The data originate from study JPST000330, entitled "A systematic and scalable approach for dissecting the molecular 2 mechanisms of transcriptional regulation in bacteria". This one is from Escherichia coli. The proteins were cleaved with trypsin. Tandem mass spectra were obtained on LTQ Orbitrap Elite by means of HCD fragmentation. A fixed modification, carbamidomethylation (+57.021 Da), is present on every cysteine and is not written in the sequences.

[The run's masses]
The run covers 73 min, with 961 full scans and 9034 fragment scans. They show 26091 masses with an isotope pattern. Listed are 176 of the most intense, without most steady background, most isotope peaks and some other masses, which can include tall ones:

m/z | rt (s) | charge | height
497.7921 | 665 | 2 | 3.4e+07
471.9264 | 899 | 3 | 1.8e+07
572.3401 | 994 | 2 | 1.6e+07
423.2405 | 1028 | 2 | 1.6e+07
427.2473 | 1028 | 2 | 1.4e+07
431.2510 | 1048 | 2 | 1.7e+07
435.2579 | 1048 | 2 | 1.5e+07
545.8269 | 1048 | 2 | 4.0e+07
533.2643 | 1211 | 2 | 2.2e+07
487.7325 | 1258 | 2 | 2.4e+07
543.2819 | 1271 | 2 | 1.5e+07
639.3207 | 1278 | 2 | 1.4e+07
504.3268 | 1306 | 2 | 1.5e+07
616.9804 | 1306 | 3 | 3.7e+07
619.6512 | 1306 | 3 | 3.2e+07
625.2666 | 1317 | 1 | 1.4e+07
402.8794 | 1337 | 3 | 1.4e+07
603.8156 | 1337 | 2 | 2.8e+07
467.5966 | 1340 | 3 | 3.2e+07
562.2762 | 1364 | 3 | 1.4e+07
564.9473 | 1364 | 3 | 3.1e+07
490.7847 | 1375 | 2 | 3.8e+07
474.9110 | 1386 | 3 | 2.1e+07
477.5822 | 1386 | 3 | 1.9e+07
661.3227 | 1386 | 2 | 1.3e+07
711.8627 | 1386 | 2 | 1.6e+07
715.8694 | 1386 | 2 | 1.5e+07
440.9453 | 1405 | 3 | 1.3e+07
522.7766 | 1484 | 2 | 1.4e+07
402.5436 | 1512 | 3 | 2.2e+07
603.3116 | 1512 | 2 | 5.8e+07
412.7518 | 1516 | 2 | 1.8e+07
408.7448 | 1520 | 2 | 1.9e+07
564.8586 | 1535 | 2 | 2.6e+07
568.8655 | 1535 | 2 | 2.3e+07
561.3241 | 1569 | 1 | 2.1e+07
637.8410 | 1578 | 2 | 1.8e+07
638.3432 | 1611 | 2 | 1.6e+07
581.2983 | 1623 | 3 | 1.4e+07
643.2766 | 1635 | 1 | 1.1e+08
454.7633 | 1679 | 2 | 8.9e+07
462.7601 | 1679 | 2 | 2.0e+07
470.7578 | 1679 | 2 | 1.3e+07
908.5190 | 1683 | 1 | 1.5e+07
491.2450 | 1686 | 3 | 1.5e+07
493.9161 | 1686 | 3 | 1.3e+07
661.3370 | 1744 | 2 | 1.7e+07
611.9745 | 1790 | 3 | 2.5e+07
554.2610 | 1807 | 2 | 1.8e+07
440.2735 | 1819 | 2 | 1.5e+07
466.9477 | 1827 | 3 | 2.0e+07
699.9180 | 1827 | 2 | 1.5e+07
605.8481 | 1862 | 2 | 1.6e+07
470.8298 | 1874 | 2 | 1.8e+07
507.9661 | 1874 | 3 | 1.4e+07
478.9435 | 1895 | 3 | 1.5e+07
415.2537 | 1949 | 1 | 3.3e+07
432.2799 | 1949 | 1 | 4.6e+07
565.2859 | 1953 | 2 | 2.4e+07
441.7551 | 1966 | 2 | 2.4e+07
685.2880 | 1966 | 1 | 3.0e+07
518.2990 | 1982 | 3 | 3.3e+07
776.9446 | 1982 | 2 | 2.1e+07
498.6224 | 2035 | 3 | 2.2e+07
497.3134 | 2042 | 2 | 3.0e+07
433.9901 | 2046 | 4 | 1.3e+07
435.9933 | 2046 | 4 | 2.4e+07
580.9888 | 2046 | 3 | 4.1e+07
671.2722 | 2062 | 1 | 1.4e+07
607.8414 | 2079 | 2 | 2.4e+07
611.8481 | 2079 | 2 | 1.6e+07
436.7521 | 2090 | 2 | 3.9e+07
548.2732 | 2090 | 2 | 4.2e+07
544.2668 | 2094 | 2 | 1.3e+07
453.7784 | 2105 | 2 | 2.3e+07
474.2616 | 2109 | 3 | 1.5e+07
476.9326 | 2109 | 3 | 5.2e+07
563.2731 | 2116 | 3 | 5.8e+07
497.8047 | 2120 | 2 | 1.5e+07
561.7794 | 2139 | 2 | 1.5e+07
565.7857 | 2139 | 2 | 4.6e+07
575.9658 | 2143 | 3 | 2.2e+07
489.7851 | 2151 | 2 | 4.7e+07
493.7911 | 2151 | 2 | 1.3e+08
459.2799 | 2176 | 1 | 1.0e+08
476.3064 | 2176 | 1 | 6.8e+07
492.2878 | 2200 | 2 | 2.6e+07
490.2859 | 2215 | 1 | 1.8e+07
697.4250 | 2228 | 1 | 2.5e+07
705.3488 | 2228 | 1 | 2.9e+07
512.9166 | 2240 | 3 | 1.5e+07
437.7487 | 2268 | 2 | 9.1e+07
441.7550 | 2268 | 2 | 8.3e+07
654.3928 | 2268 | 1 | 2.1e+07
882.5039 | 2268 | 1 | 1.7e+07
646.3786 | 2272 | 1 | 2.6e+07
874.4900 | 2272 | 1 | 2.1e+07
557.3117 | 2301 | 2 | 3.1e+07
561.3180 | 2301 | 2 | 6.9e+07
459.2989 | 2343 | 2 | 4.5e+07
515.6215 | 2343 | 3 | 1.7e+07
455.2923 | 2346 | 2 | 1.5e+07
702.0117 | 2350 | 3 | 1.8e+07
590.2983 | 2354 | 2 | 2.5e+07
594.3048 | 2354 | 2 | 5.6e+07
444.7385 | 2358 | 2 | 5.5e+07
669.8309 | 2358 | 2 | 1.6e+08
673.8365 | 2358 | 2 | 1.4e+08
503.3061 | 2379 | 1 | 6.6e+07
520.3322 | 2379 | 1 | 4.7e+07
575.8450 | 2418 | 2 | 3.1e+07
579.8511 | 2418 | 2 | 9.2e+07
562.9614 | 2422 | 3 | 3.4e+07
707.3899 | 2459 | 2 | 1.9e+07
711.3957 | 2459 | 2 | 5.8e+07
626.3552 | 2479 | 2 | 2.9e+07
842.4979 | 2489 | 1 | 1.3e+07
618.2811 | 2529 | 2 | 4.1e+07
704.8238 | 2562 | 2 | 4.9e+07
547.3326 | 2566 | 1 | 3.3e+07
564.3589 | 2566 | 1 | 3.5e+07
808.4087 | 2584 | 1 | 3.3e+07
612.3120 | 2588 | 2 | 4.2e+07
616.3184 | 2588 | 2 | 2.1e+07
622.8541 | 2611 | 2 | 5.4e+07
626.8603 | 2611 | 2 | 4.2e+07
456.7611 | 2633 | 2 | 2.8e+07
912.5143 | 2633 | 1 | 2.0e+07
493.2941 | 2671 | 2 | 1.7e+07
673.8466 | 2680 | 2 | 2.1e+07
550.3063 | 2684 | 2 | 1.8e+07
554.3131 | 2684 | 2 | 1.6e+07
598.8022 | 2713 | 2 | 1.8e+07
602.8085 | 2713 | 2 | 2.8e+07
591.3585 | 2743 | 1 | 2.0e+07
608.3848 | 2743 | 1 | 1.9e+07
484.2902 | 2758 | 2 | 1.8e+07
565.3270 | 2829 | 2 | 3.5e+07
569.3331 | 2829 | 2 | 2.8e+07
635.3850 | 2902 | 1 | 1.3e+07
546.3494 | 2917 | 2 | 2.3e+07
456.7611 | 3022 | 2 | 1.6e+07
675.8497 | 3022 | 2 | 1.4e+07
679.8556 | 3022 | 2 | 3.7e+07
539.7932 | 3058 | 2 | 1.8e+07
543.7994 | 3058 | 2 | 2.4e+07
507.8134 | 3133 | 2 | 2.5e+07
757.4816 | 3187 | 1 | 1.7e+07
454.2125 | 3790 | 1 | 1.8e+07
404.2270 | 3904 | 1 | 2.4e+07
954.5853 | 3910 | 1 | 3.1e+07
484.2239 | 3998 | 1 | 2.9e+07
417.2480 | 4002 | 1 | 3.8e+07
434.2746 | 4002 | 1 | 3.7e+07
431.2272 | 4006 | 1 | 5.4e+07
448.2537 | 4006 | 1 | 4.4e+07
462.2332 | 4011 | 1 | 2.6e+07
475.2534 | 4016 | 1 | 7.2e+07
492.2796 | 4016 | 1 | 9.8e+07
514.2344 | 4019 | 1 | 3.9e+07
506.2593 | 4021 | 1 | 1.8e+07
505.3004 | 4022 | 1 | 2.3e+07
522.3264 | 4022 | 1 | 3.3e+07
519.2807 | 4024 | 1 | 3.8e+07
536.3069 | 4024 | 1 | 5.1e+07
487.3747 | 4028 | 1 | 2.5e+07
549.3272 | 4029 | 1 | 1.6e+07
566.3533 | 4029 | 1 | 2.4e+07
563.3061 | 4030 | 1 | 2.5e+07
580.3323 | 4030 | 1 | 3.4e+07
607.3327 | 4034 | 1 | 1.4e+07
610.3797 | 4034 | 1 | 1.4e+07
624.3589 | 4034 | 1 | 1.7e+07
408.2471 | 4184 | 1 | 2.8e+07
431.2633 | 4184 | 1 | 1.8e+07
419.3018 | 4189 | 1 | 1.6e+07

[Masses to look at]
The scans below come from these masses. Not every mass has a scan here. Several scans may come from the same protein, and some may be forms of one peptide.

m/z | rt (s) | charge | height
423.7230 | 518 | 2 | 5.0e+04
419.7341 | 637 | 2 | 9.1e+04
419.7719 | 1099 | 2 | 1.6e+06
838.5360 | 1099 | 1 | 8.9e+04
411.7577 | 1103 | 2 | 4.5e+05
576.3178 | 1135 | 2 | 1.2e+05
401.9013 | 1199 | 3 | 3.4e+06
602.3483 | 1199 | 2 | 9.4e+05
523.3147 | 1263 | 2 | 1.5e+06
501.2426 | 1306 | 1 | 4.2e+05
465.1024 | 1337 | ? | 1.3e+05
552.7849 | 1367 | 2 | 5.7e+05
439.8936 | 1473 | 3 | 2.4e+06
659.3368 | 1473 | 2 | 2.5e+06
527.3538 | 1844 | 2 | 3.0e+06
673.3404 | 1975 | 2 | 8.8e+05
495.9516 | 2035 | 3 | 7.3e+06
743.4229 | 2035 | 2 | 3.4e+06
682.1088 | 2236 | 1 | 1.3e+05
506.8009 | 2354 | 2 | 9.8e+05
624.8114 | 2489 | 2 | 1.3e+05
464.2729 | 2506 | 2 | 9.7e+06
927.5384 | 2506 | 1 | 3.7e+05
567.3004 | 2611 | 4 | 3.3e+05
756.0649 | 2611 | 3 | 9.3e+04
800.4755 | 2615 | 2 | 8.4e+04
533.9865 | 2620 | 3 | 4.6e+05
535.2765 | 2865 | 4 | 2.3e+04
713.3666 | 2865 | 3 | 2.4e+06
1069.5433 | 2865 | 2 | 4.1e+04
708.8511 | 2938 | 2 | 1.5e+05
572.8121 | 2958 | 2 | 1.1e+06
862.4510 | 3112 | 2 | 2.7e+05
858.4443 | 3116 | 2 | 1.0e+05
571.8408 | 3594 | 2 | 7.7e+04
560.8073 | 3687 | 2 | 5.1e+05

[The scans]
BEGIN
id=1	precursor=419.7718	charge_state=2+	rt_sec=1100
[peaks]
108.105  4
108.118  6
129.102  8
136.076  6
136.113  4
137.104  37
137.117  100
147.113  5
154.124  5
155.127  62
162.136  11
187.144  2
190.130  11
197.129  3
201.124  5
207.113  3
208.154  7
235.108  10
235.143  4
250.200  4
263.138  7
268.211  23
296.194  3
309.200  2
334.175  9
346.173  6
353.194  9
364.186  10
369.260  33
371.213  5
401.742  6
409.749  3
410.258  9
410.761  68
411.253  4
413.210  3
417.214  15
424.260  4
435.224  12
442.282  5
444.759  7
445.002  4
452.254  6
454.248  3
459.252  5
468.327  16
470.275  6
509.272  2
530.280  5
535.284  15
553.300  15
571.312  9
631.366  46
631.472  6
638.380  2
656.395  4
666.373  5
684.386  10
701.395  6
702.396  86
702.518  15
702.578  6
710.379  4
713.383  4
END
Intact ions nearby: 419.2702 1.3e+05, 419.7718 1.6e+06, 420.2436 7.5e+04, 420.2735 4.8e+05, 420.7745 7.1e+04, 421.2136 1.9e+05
Suggested sequence: K[+8.0142]AYVTLK[+8.0142]
Reliability: very strong
Ions assigned: 155.127 [y1]; 268.211 [y2]; 369.260 [y3]; 468.327 [y4]; 208.154 [b2]; 371.213 [b3]; 137.117 [y1-H2O]; 250.200 [y2-H2O]; 411.253 [parent-NH3++]; 334.175 [AYV internal]; 346.173 [YVT-H2O internal]; 364.186 [YVT internal]; 435.224 [AYVT internal]; 136.076 [immonium Y]

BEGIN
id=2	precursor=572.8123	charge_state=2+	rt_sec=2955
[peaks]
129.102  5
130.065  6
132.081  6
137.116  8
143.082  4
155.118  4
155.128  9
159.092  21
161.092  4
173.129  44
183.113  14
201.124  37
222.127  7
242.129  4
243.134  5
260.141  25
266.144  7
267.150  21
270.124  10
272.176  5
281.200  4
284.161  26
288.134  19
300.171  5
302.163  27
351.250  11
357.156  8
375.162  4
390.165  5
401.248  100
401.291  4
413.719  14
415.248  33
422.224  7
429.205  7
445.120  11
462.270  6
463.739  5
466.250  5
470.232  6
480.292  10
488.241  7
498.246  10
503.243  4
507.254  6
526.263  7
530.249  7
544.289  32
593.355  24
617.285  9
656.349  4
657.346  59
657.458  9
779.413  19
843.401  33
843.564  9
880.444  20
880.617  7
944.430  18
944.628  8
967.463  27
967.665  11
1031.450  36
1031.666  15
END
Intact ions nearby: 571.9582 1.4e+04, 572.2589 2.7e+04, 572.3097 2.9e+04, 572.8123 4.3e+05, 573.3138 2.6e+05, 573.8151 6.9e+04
Suggested sequence: ISTWLELM[+15.9949]K[+8.0142]
Reliability: very strong
Ions assigned: 155.128 [y1]; 415.248 [y3]; 544.289 [y4]; 422.224 [y6++]; 201.124 [b2]; 302.163 [b3]; 488.241 [b4]; 137.116 [y1-H2O]; 351.250 [y3-CH4SO]; 480.292 [y4-CH4SO]; 526.263 [y4-H2O]; 413.719 [y6-NH3++]; 463.739 [y7-H2O++]; 507.254 [y8-H2O++]; 183.113 [b2-H2O]; 284.161 [b3-H2O]; 470.232 [b4-H2O]; 173.129 [a2]; 357.156 [STW-H2O internal]; 375.162 [STW internal]; 390.165 [ELM[+15.9949] internal]; 159.092 [immonium W]

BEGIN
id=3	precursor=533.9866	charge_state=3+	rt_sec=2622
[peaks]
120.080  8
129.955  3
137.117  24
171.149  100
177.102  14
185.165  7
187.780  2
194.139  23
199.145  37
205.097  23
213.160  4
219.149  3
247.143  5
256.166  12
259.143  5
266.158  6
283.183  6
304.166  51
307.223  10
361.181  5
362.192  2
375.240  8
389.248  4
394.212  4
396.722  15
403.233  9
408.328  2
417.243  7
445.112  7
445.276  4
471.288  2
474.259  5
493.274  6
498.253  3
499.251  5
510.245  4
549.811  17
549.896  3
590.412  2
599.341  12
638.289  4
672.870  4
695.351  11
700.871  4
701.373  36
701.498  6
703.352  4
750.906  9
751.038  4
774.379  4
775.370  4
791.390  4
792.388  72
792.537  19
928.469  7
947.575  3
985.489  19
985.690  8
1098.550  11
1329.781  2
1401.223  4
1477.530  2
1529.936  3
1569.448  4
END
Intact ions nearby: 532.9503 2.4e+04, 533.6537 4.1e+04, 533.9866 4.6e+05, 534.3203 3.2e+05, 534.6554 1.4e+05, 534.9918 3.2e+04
Suggested sequence: VVGFVLGK[+8.0142]PPVSEQK[+8.0142]
Reliability: very strong
Ions assigned: 283.183 [y2]; 499.251 [y4]; 695.351 [y6]; 396.722 [y7++]; 493.274 [y9++]; 549.811 [y10++]; 599.341 [y11++]; 672.870 [y12++]; 701.373 [y13++]; 750.906 [y14++]; 199.145 [b2]; 256.166 [b3]; 403.233 [b4]; 137.117 [y1-H2O]; 266.158 [y2-NH3]; 394.212 [y3-H2O]; 775.370 [y7-NH3]; 171.149 [a2]; 375.240 [a4]; 304.166 [VGF internal]; 307.223 [LGK[+8.0142] internal]; 417.243 [GFVL internal]; 510.245 [PPVSE internal]; 120.080 [immonium F]

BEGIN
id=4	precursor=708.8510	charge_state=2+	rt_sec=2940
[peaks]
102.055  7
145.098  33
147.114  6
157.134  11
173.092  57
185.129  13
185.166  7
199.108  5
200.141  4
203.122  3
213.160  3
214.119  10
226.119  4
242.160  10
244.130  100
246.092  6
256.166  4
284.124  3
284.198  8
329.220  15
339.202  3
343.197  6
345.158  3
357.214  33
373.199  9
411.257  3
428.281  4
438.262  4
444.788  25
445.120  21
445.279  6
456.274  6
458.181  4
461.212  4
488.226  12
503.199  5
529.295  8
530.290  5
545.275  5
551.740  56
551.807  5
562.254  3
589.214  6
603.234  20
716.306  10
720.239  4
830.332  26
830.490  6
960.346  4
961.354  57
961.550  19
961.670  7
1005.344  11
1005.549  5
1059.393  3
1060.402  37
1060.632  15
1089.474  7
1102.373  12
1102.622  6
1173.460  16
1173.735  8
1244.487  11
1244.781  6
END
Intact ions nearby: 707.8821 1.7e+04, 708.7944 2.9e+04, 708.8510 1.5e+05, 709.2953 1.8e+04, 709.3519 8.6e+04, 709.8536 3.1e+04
Suggested sequence: TAALVMNIDDMSK[+8.0142]
Reliability: very strong
Ions assigned: 242.160 [y2]; 373.199 [y3]; 488.226 [y4]; 173.092 [b2]; 244.130 [b3]; 357.214 [b4]; 226.119 [b3-H2O]; 339.202 [b4-H2O]; 145.098 [a2]; 329.220 [a4]; 256.166 [AAL internal]; 284.198 [ALV internal]; 345.158 [VMN internal]; 458.181 [NIDD internal]

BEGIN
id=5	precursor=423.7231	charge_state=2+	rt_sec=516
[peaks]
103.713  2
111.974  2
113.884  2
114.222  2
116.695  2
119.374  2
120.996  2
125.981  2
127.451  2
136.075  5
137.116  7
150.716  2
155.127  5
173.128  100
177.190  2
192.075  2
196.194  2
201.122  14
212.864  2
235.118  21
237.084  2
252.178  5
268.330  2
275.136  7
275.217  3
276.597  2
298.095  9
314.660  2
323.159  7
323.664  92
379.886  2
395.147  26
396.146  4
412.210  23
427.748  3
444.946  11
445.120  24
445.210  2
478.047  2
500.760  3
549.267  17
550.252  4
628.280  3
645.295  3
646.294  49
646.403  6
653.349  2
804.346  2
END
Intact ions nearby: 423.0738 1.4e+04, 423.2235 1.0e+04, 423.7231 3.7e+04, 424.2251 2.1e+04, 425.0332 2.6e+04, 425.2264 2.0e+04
Suggested sequence: SLPHCPK[+8.0142]
Reliability: very strong
Ions assigned: 155.127 [y1]; 252.178 [y2]; 412.210 [y3]; 549.267 [y4]; 275.136 [y4++]; 323.664 [y5++]; 201.122 [b2]; 137.116 [y1-H2O]; 173.128 [a2]; 235.118 [PH internal]; 298.095 [HC internal]; 395.147 [PHC internal]; 396.146 [PHC internal isotope]

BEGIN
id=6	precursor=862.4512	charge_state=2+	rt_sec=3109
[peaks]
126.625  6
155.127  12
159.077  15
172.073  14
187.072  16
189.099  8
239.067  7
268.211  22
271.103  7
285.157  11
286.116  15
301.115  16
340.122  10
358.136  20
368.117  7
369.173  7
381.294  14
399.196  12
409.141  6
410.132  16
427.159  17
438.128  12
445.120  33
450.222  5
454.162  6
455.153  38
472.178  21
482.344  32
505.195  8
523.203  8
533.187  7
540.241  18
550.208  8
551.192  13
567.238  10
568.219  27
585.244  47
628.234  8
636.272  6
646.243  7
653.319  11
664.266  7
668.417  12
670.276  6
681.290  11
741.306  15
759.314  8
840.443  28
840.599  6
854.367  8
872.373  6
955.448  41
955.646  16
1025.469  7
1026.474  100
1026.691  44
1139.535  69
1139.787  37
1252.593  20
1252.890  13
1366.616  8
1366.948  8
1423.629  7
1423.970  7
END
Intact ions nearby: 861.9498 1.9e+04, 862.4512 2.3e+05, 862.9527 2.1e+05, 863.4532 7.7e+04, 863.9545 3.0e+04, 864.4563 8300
Suggested sequence: DANGNLLADGDSVTIIK[+8.0142]
Reliability: very strong
Ions assigned: 155.127 [y1]; 268.211 [y2]; 381.294 [y3]; 482.344 [y4]; 187.072 [b2]; 301.115 [b3]; 358.136 [b4]; 472.178 [b5]; 340.122 [b4-H2O]; 454.162 [b5-H2O]; 455.153 [b5-NH3]; 159.077 [a2]; 285.157 [GNL internal]; 286.116 [NGN internal]; 399.196 [NGNL internal]

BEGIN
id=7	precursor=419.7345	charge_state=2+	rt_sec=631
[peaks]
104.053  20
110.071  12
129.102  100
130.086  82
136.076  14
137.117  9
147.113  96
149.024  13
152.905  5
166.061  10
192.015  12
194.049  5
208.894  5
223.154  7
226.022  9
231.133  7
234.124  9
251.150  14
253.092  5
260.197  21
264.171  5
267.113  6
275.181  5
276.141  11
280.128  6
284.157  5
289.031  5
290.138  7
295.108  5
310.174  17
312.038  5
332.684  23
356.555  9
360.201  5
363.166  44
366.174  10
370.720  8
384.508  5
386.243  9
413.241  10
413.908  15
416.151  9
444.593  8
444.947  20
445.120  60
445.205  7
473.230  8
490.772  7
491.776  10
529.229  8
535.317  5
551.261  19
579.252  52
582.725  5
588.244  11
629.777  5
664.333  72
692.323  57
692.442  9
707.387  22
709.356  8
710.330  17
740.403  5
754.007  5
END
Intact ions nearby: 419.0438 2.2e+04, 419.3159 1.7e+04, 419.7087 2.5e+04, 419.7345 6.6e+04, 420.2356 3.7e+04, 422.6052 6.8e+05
Suggested sequence: unknown

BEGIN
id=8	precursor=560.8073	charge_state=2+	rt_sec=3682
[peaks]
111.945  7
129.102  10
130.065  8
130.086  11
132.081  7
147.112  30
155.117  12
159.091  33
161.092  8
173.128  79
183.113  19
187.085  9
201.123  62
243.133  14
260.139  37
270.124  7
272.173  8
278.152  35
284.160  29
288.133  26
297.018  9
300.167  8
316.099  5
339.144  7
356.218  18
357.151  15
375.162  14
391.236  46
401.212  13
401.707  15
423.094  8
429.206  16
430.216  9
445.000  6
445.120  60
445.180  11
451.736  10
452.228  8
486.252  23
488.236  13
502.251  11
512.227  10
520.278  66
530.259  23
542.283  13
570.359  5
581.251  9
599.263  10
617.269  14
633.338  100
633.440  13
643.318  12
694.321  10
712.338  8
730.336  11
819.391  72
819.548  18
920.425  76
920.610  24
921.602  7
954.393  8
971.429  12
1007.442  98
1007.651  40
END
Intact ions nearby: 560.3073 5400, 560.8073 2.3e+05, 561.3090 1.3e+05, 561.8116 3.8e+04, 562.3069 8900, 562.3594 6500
Relative to scan 2, the neutral mass is about 24.01 Da lighter. Recurring here: that scan's b2. Moved by the same mass: scan 2's y3 to 391.236, y4 to 520.278.
Suggested sequence: ISTWLELMK
Reliability: very strong
Ions assigned: 147.112 [y1]; 278.152 [y2]; 391.236 [y3]; 520.278 [y4]; 201.123 [b2]; 129.102 [y1-H2O]; 130.086 [y1-NH3]; 260.139 [y2-H2O]; 401.707 [y6-NH3++]; 183.113 [b2-H2O]; 284.160 [b3-H2O]; 173.128 [a2]; 356.218 [LEL internal]; 357.151 [STW-H2O internal]; 375.162 [STW internal]; 401.212 [TWL internal]; 429.206 [WLE internal]; 530.259 [TWLE internal]; 159.091 [immonium W]; 430.216 [WLE internal isotope]

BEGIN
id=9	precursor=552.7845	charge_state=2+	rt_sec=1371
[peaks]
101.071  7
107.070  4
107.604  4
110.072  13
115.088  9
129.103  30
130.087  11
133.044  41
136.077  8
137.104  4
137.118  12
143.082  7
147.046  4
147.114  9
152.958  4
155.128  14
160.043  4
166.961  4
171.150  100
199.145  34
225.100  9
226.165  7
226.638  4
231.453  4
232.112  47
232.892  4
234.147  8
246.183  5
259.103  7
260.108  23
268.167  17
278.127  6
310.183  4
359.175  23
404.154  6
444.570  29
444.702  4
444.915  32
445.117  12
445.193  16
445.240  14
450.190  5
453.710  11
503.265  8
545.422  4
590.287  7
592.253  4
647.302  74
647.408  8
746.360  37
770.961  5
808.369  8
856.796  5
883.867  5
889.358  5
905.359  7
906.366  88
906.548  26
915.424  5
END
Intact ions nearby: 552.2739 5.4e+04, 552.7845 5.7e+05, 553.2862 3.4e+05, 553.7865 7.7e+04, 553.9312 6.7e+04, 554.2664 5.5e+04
Suggested sequence: VVCVGSNYAK[+8.0142]
Reliability: very strong
Ions assigned: 155.128 [y1]; 226.165 [y2]; 503.265 [y4]; 590.287 [y5]; 647.302 [y6]; 746.360 [y7]; 453.710 [y8++]; 199.145 [b2]; 359.175 [b3]; 137.118 [y1-H2O]; 889.358 [y8-NH3]; 444.702 [y8-H2O++]; 445.193 [y8-NH3++]; 171.150 [a2]; 259.103 [GSN internal]; 404.154 [CVGS internal]; 133.044 [immonium C(cam)]; 136.077 [immonium Y]

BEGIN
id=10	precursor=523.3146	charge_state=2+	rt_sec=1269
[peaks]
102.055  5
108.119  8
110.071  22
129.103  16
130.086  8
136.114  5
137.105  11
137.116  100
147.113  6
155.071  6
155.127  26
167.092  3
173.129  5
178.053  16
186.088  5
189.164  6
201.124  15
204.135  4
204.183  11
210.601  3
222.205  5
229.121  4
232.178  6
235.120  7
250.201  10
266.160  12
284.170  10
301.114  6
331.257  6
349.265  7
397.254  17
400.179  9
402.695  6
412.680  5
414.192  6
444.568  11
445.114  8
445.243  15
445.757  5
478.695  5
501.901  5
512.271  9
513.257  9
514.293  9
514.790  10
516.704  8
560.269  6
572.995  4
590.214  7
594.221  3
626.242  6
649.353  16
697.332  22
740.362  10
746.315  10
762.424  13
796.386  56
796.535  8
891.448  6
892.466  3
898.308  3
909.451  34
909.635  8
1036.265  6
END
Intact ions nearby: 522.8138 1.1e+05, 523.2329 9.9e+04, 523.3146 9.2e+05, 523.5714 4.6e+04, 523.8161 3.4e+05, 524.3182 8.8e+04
Suggested sequence: K[+8.0142]LVNADIEK[+8.0142]
Reliability: very strong
Ions assigned: 155.127 [y1]; 284.170 [y2]; 397.254 [y3]; 512.271 [y4]; 250.201 [b2]; 349.265 [b3]; 137.116 [y1-H2O]; 266.160 [y2-H2O]; 892.466 [y8-NH3]; 331.257 [b3-H2O]; 222.205 [a2]; 514.790 [parent-NH3++]; 102.055 [immonium E]

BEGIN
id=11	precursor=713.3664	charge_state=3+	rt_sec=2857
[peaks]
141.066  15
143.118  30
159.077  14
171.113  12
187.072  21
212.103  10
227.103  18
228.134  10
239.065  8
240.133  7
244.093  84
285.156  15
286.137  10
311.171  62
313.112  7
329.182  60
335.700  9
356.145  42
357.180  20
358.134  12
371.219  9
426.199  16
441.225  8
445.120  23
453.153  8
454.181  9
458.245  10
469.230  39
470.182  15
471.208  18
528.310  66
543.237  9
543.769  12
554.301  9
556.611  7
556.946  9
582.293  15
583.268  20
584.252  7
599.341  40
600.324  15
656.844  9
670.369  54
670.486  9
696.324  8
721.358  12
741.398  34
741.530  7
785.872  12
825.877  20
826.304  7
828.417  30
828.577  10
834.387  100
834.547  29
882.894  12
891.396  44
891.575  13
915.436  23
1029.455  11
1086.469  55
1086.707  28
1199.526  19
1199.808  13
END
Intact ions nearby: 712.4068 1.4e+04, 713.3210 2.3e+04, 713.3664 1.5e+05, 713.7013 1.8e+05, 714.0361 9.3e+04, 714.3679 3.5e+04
Suggested sequence: ADGINPEELLGNSSAAAPRAGK
Reliability: very strong
Ions assigned: 528.310 [y5]; 599.341 [y6]; 670.369 [y7]; 335.700 [y7++]; 741.398 [y8]; 371.219 [y8++]; 458.245 [y10++]; 543.769 [y12++]; 600.324 [y13++]; 656.844 [y14++]; 721.358 [y15++]; 785.872 [y16++]; 187.072 [b2]; 244.093 [b3]; 357.180 [b4]; 471.208 [b5]; 454.181 [b5-NH3]; 159.077 [a2]; 329.182 [a4]; 240.133 [AAP internal]; 285.156 [GIN internal]; 286.137 [DGI internal]; 311.171 [AAAP internal]; 356.145 [PEE internal]; 470.182 [NPEE internal]

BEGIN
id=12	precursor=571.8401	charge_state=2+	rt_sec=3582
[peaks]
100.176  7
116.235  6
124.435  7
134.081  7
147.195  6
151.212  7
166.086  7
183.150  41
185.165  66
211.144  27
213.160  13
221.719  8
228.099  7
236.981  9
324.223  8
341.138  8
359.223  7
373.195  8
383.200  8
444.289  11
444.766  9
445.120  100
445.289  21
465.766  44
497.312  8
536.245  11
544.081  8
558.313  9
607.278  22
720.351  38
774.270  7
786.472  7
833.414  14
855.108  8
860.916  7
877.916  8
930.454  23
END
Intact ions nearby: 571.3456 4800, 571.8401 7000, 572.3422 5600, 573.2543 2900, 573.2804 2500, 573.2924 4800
Suggested sequence: IVPLIAYMSK[+8.0142]
Reliability: strong
Ions assigned: 373.195 [y3]; 536.245 [y4]; 607.278 [y5]; 720.351 [y6]; 465.766 [y8++]; 213.160 [b2]; 185.165 [a2]; 324.223 [PLI internal]

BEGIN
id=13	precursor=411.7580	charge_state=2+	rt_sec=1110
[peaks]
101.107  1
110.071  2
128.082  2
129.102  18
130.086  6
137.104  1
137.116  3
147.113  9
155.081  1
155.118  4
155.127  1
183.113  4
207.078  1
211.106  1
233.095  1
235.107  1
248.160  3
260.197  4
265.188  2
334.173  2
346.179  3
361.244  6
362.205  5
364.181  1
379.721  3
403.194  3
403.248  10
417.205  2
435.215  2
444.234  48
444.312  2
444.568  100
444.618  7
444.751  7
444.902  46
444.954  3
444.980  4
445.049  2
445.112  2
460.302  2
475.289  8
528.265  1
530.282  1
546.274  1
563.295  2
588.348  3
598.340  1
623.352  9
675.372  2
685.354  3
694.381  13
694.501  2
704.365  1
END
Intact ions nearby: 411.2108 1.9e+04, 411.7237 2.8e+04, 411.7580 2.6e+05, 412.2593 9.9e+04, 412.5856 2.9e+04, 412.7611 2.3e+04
Suggested sequence: KAYVTLK
Reliability: strong
Ions assigned: 147.113 [y1]; 260.197 [y2]; 361.244 [y3]; 129.102 [y1-H2O]; 130.086 [y1-NH3]; 183.113 [b2-NH3]; 346.179 [b3-NH3]; 101.107 [a1]; 403.248 [parent-NH3++]

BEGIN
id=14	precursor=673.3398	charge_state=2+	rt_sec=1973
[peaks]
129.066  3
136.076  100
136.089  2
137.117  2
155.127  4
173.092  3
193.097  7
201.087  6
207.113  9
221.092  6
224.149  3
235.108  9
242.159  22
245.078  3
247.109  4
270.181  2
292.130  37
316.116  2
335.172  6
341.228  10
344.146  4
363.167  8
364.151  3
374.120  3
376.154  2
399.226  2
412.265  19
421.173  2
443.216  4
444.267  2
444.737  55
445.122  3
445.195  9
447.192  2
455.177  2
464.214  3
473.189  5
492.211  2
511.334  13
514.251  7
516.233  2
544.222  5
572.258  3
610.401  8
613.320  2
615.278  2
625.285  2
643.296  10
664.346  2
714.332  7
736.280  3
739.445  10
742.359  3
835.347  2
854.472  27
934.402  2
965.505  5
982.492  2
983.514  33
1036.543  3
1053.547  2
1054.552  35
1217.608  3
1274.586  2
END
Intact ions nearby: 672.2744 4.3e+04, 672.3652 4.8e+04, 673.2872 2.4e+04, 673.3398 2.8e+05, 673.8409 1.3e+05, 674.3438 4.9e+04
Suggested sequence: AGYAEDEVVAVSK[+8.0142]
Reliability: very strong
Ions assigned: 155.127 [y1]; 242.159 [y2]; 341.228 [y3]; 412.265 [y4]; 511.334 [y5]; 610.401 [y6]; 739.445 [y7]; 854.472 [y8]; 983.514 [y9]; 1054.552 [y10]; 1217.608 [y11]; 129.066 [b2]; 292.130 [b3]; 363.167 [b4]; 492.211 [b5]; 736.280 [b7]; 835.347 [b8]; 137.117 [y1-H2O]; 224.149 [y2-H2O]; 965.505 [y9-H2O]; 1036.543 [y10-H2O]; 335.172 [a4]; 464.214 [a5]; 173.092 [AE-CO internal]; 193.097 [GY-CO internal]; 201.087 [AE internal]; 207.113 [YA-CO internal]; 221.092 [GY internal]; 235.108 [YA internal]; 245.078 [ED internal]; 270.181 [VVA internal]; 316.116 [AED internal]; 344.146 [DEV internal]; 364.151 [YAE internal]; 374.120 [EDE internal]; 399.226 [EVVA internal]; 421.173 [GYAE internal]; 443.216 [DEVV internal]; 473.189 [EDEV internal]; 136.076 [immonium Y]

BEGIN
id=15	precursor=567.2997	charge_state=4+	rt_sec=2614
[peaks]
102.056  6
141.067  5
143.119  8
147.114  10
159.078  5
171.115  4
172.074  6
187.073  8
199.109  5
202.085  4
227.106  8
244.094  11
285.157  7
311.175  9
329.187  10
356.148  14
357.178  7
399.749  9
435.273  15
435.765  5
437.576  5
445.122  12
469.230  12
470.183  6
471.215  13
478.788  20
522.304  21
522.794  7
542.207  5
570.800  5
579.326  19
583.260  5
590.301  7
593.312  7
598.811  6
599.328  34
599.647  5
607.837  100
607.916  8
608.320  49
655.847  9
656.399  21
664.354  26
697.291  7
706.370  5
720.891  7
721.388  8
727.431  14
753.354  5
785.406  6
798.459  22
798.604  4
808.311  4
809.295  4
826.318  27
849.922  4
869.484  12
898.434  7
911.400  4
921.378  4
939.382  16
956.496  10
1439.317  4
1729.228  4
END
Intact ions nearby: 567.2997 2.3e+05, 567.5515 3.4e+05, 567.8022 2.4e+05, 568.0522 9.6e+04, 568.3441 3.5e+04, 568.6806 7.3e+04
Against scan 11, the neutral mass is about 128.09 Da heavier. The peaks in common include scan 11's b2, b3, b4 and b5. Shifted by that mass, divided by the ion's charge: scan 11's y7++ to 399.749 (y8++ here), y8++ to 435.273 (y9++ here).
Suggested sequence: ADGINPEELLGNSSAAAPRAGKK
Reliability: very strong
Ions assigned: 147.114 [y1]; 399.749 [y8++]; 435.273 [y9++]; 478.788 [y10++]; 522.304 [y11++]; 579.326 [y12++]; 607.837 [y13++]; 599.328 [y18+++]; 187.073 [b2]; 244.094 [b3]; 357.178 [b4]; 471.215 [b5]; 570.800 [y12-NH3++]; 159.078 [a2]; 329.187 [a4]; 143.119 [GI-CO internal]; 171.115 [GI internal]; 172.074 [GN internal]; 199.109 [PE-CO internal]; 202.085 [NS internal]; 227.106 [PE internal]; 285.157 [GIN internal]; 311.175 [AAAP internal]; 356.148 [PEE internal]; 469.230 [PEEL internal]; 102.056 [immonium E]

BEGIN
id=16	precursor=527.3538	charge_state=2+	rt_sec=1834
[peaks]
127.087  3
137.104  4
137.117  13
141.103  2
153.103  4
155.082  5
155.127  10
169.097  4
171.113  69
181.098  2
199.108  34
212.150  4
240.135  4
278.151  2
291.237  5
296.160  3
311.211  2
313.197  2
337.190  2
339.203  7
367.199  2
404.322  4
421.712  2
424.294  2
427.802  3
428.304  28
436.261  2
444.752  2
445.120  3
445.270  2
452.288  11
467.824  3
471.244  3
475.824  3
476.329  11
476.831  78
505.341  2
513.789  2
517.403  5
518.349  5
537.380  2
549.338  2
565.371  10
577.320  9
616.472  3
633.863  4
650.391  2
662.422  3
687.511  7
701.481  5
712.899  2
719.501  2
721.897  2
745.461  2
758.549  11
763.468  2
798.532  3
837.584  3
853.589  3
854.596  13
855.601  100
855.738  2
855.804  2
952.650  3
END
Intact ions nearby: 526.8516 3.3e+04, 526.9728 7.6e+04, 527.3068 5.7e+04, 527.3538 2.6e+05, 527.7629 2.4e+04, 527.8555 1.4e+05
Suggested sequence: TPPAAVLLK[+8.0142]K[+8.0142]
Reliability: very strong
Ions assigned: 155.127 [y1]; 291.237 [y2]; 404.322 [y3]; 517.403 [y4]; 616.472 [y5]; 687.511 [y6]; 758.549 [y7]; 855.601 [y8]; 428.304 [y8++]; 952.650 [y9]; 476.831 [y9++]; 199.108 [b2]; 296.160 [b3]; 367.199 [b4]; 650.391 [b7]; 763.468 [b8]; 137.117 [y1-H2O]; 181.098 [b2-H2O]; 278.151 [b3-H2O]; 745.461 [b8-H2O]; 171.113 [a2]; 339.203 [a4]; 518.349 [parent-H2O++]; 141.103 [PA-CO internal]; 169.097 [PA internal]; 240.135 [PAA internal]; 337.190 [PPAA internal]; 436.261 [PPAAV internal]; 452.288 [PAAVL internal]; 549.338 [PPAAVL internal]; 565.371 [PAAVLL internal]

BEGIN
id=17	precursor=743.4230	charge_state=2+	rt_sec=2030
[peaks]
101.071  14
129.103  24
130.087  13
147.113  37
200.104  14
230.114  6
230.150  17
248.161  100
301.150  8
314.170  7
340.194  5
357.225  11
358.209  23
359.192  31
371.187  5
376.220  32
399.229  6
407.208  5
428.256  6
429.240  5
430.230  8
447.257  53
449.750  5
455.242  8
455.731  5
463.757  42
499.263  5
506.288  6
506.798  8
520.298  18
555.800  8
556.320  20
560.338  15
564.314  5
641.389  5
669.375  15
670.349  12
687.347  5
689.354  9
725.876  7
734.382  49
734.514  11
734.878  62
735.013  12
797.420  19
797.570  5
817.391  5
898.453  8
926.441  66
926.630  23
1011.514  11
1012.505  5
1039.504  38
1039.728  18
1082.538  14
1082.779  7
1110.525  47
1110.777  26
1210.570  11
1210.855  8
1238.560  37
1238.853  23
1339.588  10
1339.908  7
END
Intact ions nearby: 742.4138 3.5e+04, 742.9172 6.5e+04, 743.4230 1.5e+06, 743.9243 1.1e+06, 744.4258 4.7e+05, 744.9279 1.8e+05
Suggested sequence: ISRAQLQEIAQTK
Reliability: very strong
Ions assigned: 147.113 [y1]; 248.161 [y2]; 376.220 [y3]; 447.257 [y4]; 560.338 [y5]; 357.225 [b3]; 428.256 [b4]; 556.320 [b5]; 399.229 [b7++]; 463.757 [b8++]; 520.298 [b9++]; 129.103 [y1-H2O]; 130.087 [y1-NH3]; 230.150 [y2-H2O]; 358.209 [y3-H2O]; 359.192 [y3-NH3]; 429.240 [y4-H2O]; 430.230 [y4-NH3]; 340.194 [b3-NH3]; 455.242 [b8-NH3++]; 200.104 [AQ internal]; 230.114 [QT internal]; 301.150 [AQT internal]; 314.170 [EIA internal]; 371.187 [LQE internal]; 101.071 [immonium Q]

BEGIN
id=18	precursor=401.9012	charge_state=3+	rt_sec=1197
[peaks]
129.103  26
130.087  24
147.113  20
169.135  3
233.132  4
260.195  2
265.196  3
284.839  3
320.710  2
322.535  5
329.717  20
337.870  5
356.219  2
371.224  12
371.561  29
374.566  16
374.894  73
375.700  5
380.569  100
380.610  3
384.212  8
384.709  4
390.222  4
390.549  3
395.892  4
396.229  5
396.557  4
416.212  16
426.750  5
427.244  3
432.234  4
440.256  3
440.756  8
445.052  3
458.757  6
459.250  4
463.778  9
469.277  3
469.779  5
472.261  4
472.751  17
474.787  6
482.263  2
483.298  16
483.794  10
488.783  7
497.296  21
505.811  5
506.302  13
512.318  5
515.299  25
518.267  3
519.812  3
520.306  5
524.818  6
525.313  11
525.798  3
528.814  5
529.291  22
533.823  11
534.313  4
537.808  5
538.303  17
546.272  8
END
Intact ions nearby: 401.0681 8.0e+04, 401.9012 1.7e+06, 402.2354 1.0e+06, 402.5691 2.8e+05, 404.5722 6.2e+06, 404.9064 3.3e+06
Suggested sequence: M[+15.9949]IREERLLK
Reliability: very strong
Ions assigned: 147.113 [y1]; 260.195 [y2]; 265.196 [y4++]; 329.717 [y5++]; 546.272 [b4]; 416.212 [b6++]; 472.751 [b7++]; 529.291 [b8++]; 129.103 [y1-H2O]; 130.087 [y1-NH3]; 320.710 [y5-H2O++]; 463.778 [y7-NH3++]; 233.132 [a2]; 380.569 [parent-CH4SO+++]; 395.892 [parent-H2O+++]; 396.229 [parent-NH3+++]; 512.318 [ERLL internal]; 396.557 [parent-NH3+++ isotope]

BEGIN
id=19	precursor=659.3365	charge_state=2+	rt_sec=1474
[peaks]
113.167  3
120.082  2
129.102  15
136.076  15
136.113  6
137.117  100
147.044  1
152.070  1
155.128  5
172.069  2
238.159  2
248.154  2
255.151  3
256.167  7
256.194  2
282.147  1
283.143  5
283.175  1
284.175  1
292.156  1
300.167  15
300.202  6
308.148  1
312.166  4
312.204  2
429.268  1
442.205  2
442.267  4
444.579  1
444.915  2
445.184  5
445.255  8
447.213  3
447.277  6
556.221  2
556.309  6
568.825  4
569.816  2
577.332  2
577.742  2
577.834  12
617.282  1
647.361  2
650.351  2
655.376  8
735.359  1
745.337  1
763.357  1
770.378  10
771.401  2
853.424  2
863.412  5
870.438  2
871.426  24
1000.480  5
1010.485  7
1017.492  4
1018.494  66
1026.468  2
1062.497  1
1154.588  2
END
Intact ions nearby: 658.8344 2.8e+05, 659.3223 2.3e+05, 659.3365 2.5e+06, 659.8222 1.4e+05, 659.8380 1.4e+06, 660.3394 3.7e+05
Suggested sequence: YK[+8.0142]FTDVNGETK[+8.0142]
Reliability: very strong
Ions assigned: 155.128 [y1]; 770.378 [y7]; 871.426 [y8]; 1018.494 [y9]; 1154.588 [y10]; 1062.497 [b9]; 137.117 [y1-H2O]; 238.159 [y2-H2O]; 853.424 [y8-H2O]; 1000.480 [y9-H2O]; 120.082 [immonium F]; 136.076 [immonium Y]

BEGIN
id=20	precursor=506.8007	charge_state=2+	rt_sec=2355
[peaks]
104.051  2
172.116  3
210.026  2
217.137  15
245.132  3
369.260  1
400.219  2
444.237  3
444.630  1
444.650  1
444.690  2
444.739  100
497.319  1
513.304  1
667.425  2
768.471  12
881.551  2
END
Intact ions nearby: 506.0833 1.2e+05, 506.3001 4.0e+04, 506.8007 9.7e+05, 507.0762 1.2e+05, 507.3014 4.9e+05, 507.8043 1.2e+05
Suggested sequence: MITGIQITK[+8.0142]
Reliability: very strong
Ions assigned: 369.260 [y3]; 497.319 [y4]; 667.425 [y6]; 768.471 [y7]; 881.551 [y8]; 245.132 [b2]; 217.137 [a2]; 400.219 [TGIQ internal]; 104.051 [immonium M]

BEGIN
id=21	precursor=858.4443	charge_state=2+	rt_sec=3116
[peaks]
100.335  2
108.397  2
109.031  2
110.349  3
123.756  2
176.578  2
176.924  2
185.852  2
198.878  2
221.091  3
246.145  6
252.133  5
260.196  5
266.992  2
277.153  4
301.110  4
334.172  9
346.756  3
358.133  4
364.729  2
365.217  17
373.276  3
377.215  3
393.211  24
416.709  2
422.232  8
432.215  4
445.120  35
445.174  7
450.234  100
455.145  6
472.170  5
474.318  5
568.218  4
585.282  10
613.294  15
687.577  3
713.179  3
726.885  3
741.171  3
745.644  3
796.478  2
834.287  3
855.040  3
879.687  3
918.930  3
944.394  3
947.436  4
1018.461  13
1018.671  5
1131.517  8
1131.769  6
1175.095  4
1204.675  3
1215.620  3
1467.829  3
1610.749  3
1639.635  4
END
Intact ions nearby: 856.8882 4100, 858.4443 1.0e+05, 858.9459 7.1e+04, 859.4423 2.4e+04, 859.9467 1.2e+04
Against scan 6, the neutral mass is about 8.01 Da lighter. The peaks in common include scan 6's b3, b4 and b5. Shifted by that mass: scan 6's y2 to 260.196, y3 to 373.276, y4 to 474.318.
Suggested sequence: DANGNLLADGDSVTIIK
Reliability: strong
Ions assigned: 260.196 [y2]; 373.276 [y3]; 474.318 [y4]; 301.110 [b3]; 358.133 [b4]; 472.170 [b5]; 455.145 [b5-NH3]; 568.218 [b6-NH3]

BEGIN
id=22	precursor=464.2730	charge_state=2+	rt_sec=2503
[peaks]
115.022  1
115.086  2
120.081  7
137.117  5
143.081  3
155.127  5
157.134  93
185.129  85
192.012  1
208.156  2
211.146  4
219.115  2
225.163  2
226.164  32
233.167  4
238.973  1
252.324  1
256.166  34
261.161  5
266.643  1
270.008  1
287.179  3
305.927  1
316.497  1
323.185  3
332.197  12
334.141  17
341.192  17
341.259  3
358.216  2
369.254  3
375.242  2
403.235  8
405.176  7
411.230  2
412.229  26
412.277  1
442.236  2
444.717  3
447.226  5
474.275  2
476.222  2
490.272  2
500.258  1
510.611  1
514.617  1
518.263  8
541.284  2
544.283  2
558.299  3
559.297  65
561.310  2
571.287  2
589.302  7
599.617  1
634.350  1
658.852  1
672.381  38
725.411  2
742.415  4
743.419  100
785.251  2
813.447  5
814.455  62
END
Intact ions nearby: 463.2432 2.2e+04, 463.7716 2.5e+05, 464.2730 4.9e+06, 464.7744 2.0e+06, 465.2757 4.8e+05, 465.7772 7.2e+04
Suggested sequence: LAALFADAK[+8.0142]
Reliability: very strong
Ions assigned: 155.127 [y1]; 226.164 [y2]; 341.192 [y3]; 412.229 [y4]; 559.297 [y5]; 672.381 [y6]; 743.419 [y7]; 814.455 [y8]; 185.129 [b2]; 256.166 [b3]; 369.254 [b4]; 137.117 [y1-H2O]; 208.156 [y2-H2O]; 323.185 [y3-H2O]; 541.284 [y5-H2O]; 725.411 [y7-H2O]; 157.134 [a2]; 341.259 [a4]; 115.086 [AA-CO internal]; 143.081 [AA internal]; 219.115 [FA internal]; 233.167 [LF-CO internal]; 261.161 [LF internal]; 332.197 [ALF internal]; 334.141 [FAD internal]; 403.235 [AALF internal]; 405.176 [FADA internal]; 447.226 [LFAD internal]; 120.081 [immonium F]

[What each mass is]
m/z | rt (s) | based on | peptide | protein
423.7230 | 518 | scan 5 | SLPHCPK[+8.0142] | yjdM
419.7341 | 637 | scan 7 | unlabelled | -
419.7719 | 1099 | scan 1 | K[+8.0142]AYVTLK[+8.0142] | rplW
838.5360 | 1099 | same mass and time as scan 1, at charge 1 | K[+8.0142]AYVTLK[+8.0142] | rplW
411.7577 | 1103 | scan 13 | KAYVTLK | rplW
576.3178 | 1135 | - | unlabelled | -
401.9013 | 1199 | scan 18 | M[+15.9949]IREERLLK | rplW
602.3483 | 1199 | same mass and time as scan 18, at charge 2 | M[+15.9949]IREERLLK | rplW
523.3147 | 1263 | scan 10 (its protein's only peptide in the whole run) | K[+8.0142]LVNADIEK[+8.0142] | ycgL (rests on one peptide)
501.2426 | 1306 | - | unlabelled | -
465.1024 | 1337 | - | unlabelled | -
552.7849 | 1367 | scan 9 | VVCVGSNYAK[+8.0142] | ycgM
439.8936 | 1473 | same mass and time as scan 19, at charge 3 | YK[+8.0142]FTDVNGETK[+8.0142] | stpA
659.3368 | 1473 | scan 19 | YK[+8.0142]FTDVNGETK[+8.0142] | stpA
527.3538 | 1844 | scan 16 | TPPAAVLLK[+8.0142]K[+8.0142] | rplK
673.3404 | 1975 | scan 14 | AGYAEDEVVAVSK[+8.0142] | grcA
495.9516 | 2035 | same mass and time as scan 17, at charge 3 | ISRAQLQEIAQTK | rplK
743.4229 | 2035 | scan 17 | ISRAQLQEIAQTK | rplK
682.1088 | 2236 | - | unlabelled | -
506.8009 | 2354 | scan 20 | MITGIQITK[+8.0142] | grcA
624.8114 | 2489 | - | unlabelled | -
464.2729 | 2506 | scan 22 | LAALFADAK[+8.0142] | entC
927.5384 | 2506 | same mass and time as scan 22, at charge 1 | LAALFADAK[+8.0142] | entC
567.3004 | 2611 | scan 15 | ADGINPEELLGNSSAAAPRAGKK | stpA
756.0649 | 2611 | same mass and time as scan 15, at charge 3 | ADGINPEELLGNSSAAAPRAGKK | stpA
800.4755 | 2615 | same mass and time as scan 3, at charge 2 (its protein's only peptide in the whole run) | VVGFVLGK[+8.0142]PPVSEQK[+8.0142] | pth (rests on one peptide)
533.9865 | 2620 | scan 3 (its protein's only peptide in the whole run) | VVGFVLGK[+8.0142]PPVSEQK[+8.0142] | pth (rests on one peptide)
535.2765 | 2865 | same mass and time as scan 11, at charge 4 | ADGINPEELLGNSSAAAPRAGK | stpA
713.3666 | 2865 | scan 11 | ADGINPEELLGNSSAAAPRAGK | stpA
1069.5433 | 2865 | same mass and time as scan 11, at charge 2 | ADGINPEELLGNSSAAAPRAGK | stpA
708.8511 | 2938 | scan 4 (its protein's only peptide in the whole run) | TAALVMNIDDMSK[+8.0142] | lpxD (rests on one peptide)
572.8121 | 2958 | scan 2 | ISTWLELM[+15.9949]K[+8.0142] | stpA
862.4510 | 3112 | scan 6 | DANGNLLADGDSVTIIK[+8.0142] | yjdM
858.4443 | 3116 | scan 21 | DANGNLLADGDSVTIIK | yjdM
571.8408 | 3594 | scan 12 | IVPLIAYMSK[+8.0142] | ycgM
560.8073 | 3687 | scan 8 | ISTWLELMK | stpA

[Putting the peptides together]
- Scans 1, 13 and 18: 2 peptides of Large ribosomal subunit protein uL23 (rplW, P0ADZ2). These scans cover residues 1-9 and 82-88 of its 100 residues.
- Scans 2, 8, 11, 15 and 19: 4 peptides of DNA-binding protein StpA (stpA, P0ACG2). These scans cover residues 58-89 and 97-107 of its 134 residues.
- Scans 5, 6 and 21: 2 peptides of Protein YjdM (yjdM, P0AFJ3). These scans cover residues 2-8 and 46-62 of its 111 residues.
- Scans 9 and 12: 2 peptides of Oxaloacetate tautomerase YcgM (ycgM, P76004). These scans cover residues 19-28 and 169-178 of its 219 residues.
- Scans 14 and 20: 2 peptides of Autonomous glycyl radical cofactor (grcA, P68067). These scans cover residues 1-9 and 36-48 of its 127 residues.
- Scans 16 and 17: 2 peptides of Large ribosomal subunit protein uL11 (rplK, P0A7J9). These scans cover residues 73-82 and 101-113 of its 142 residues.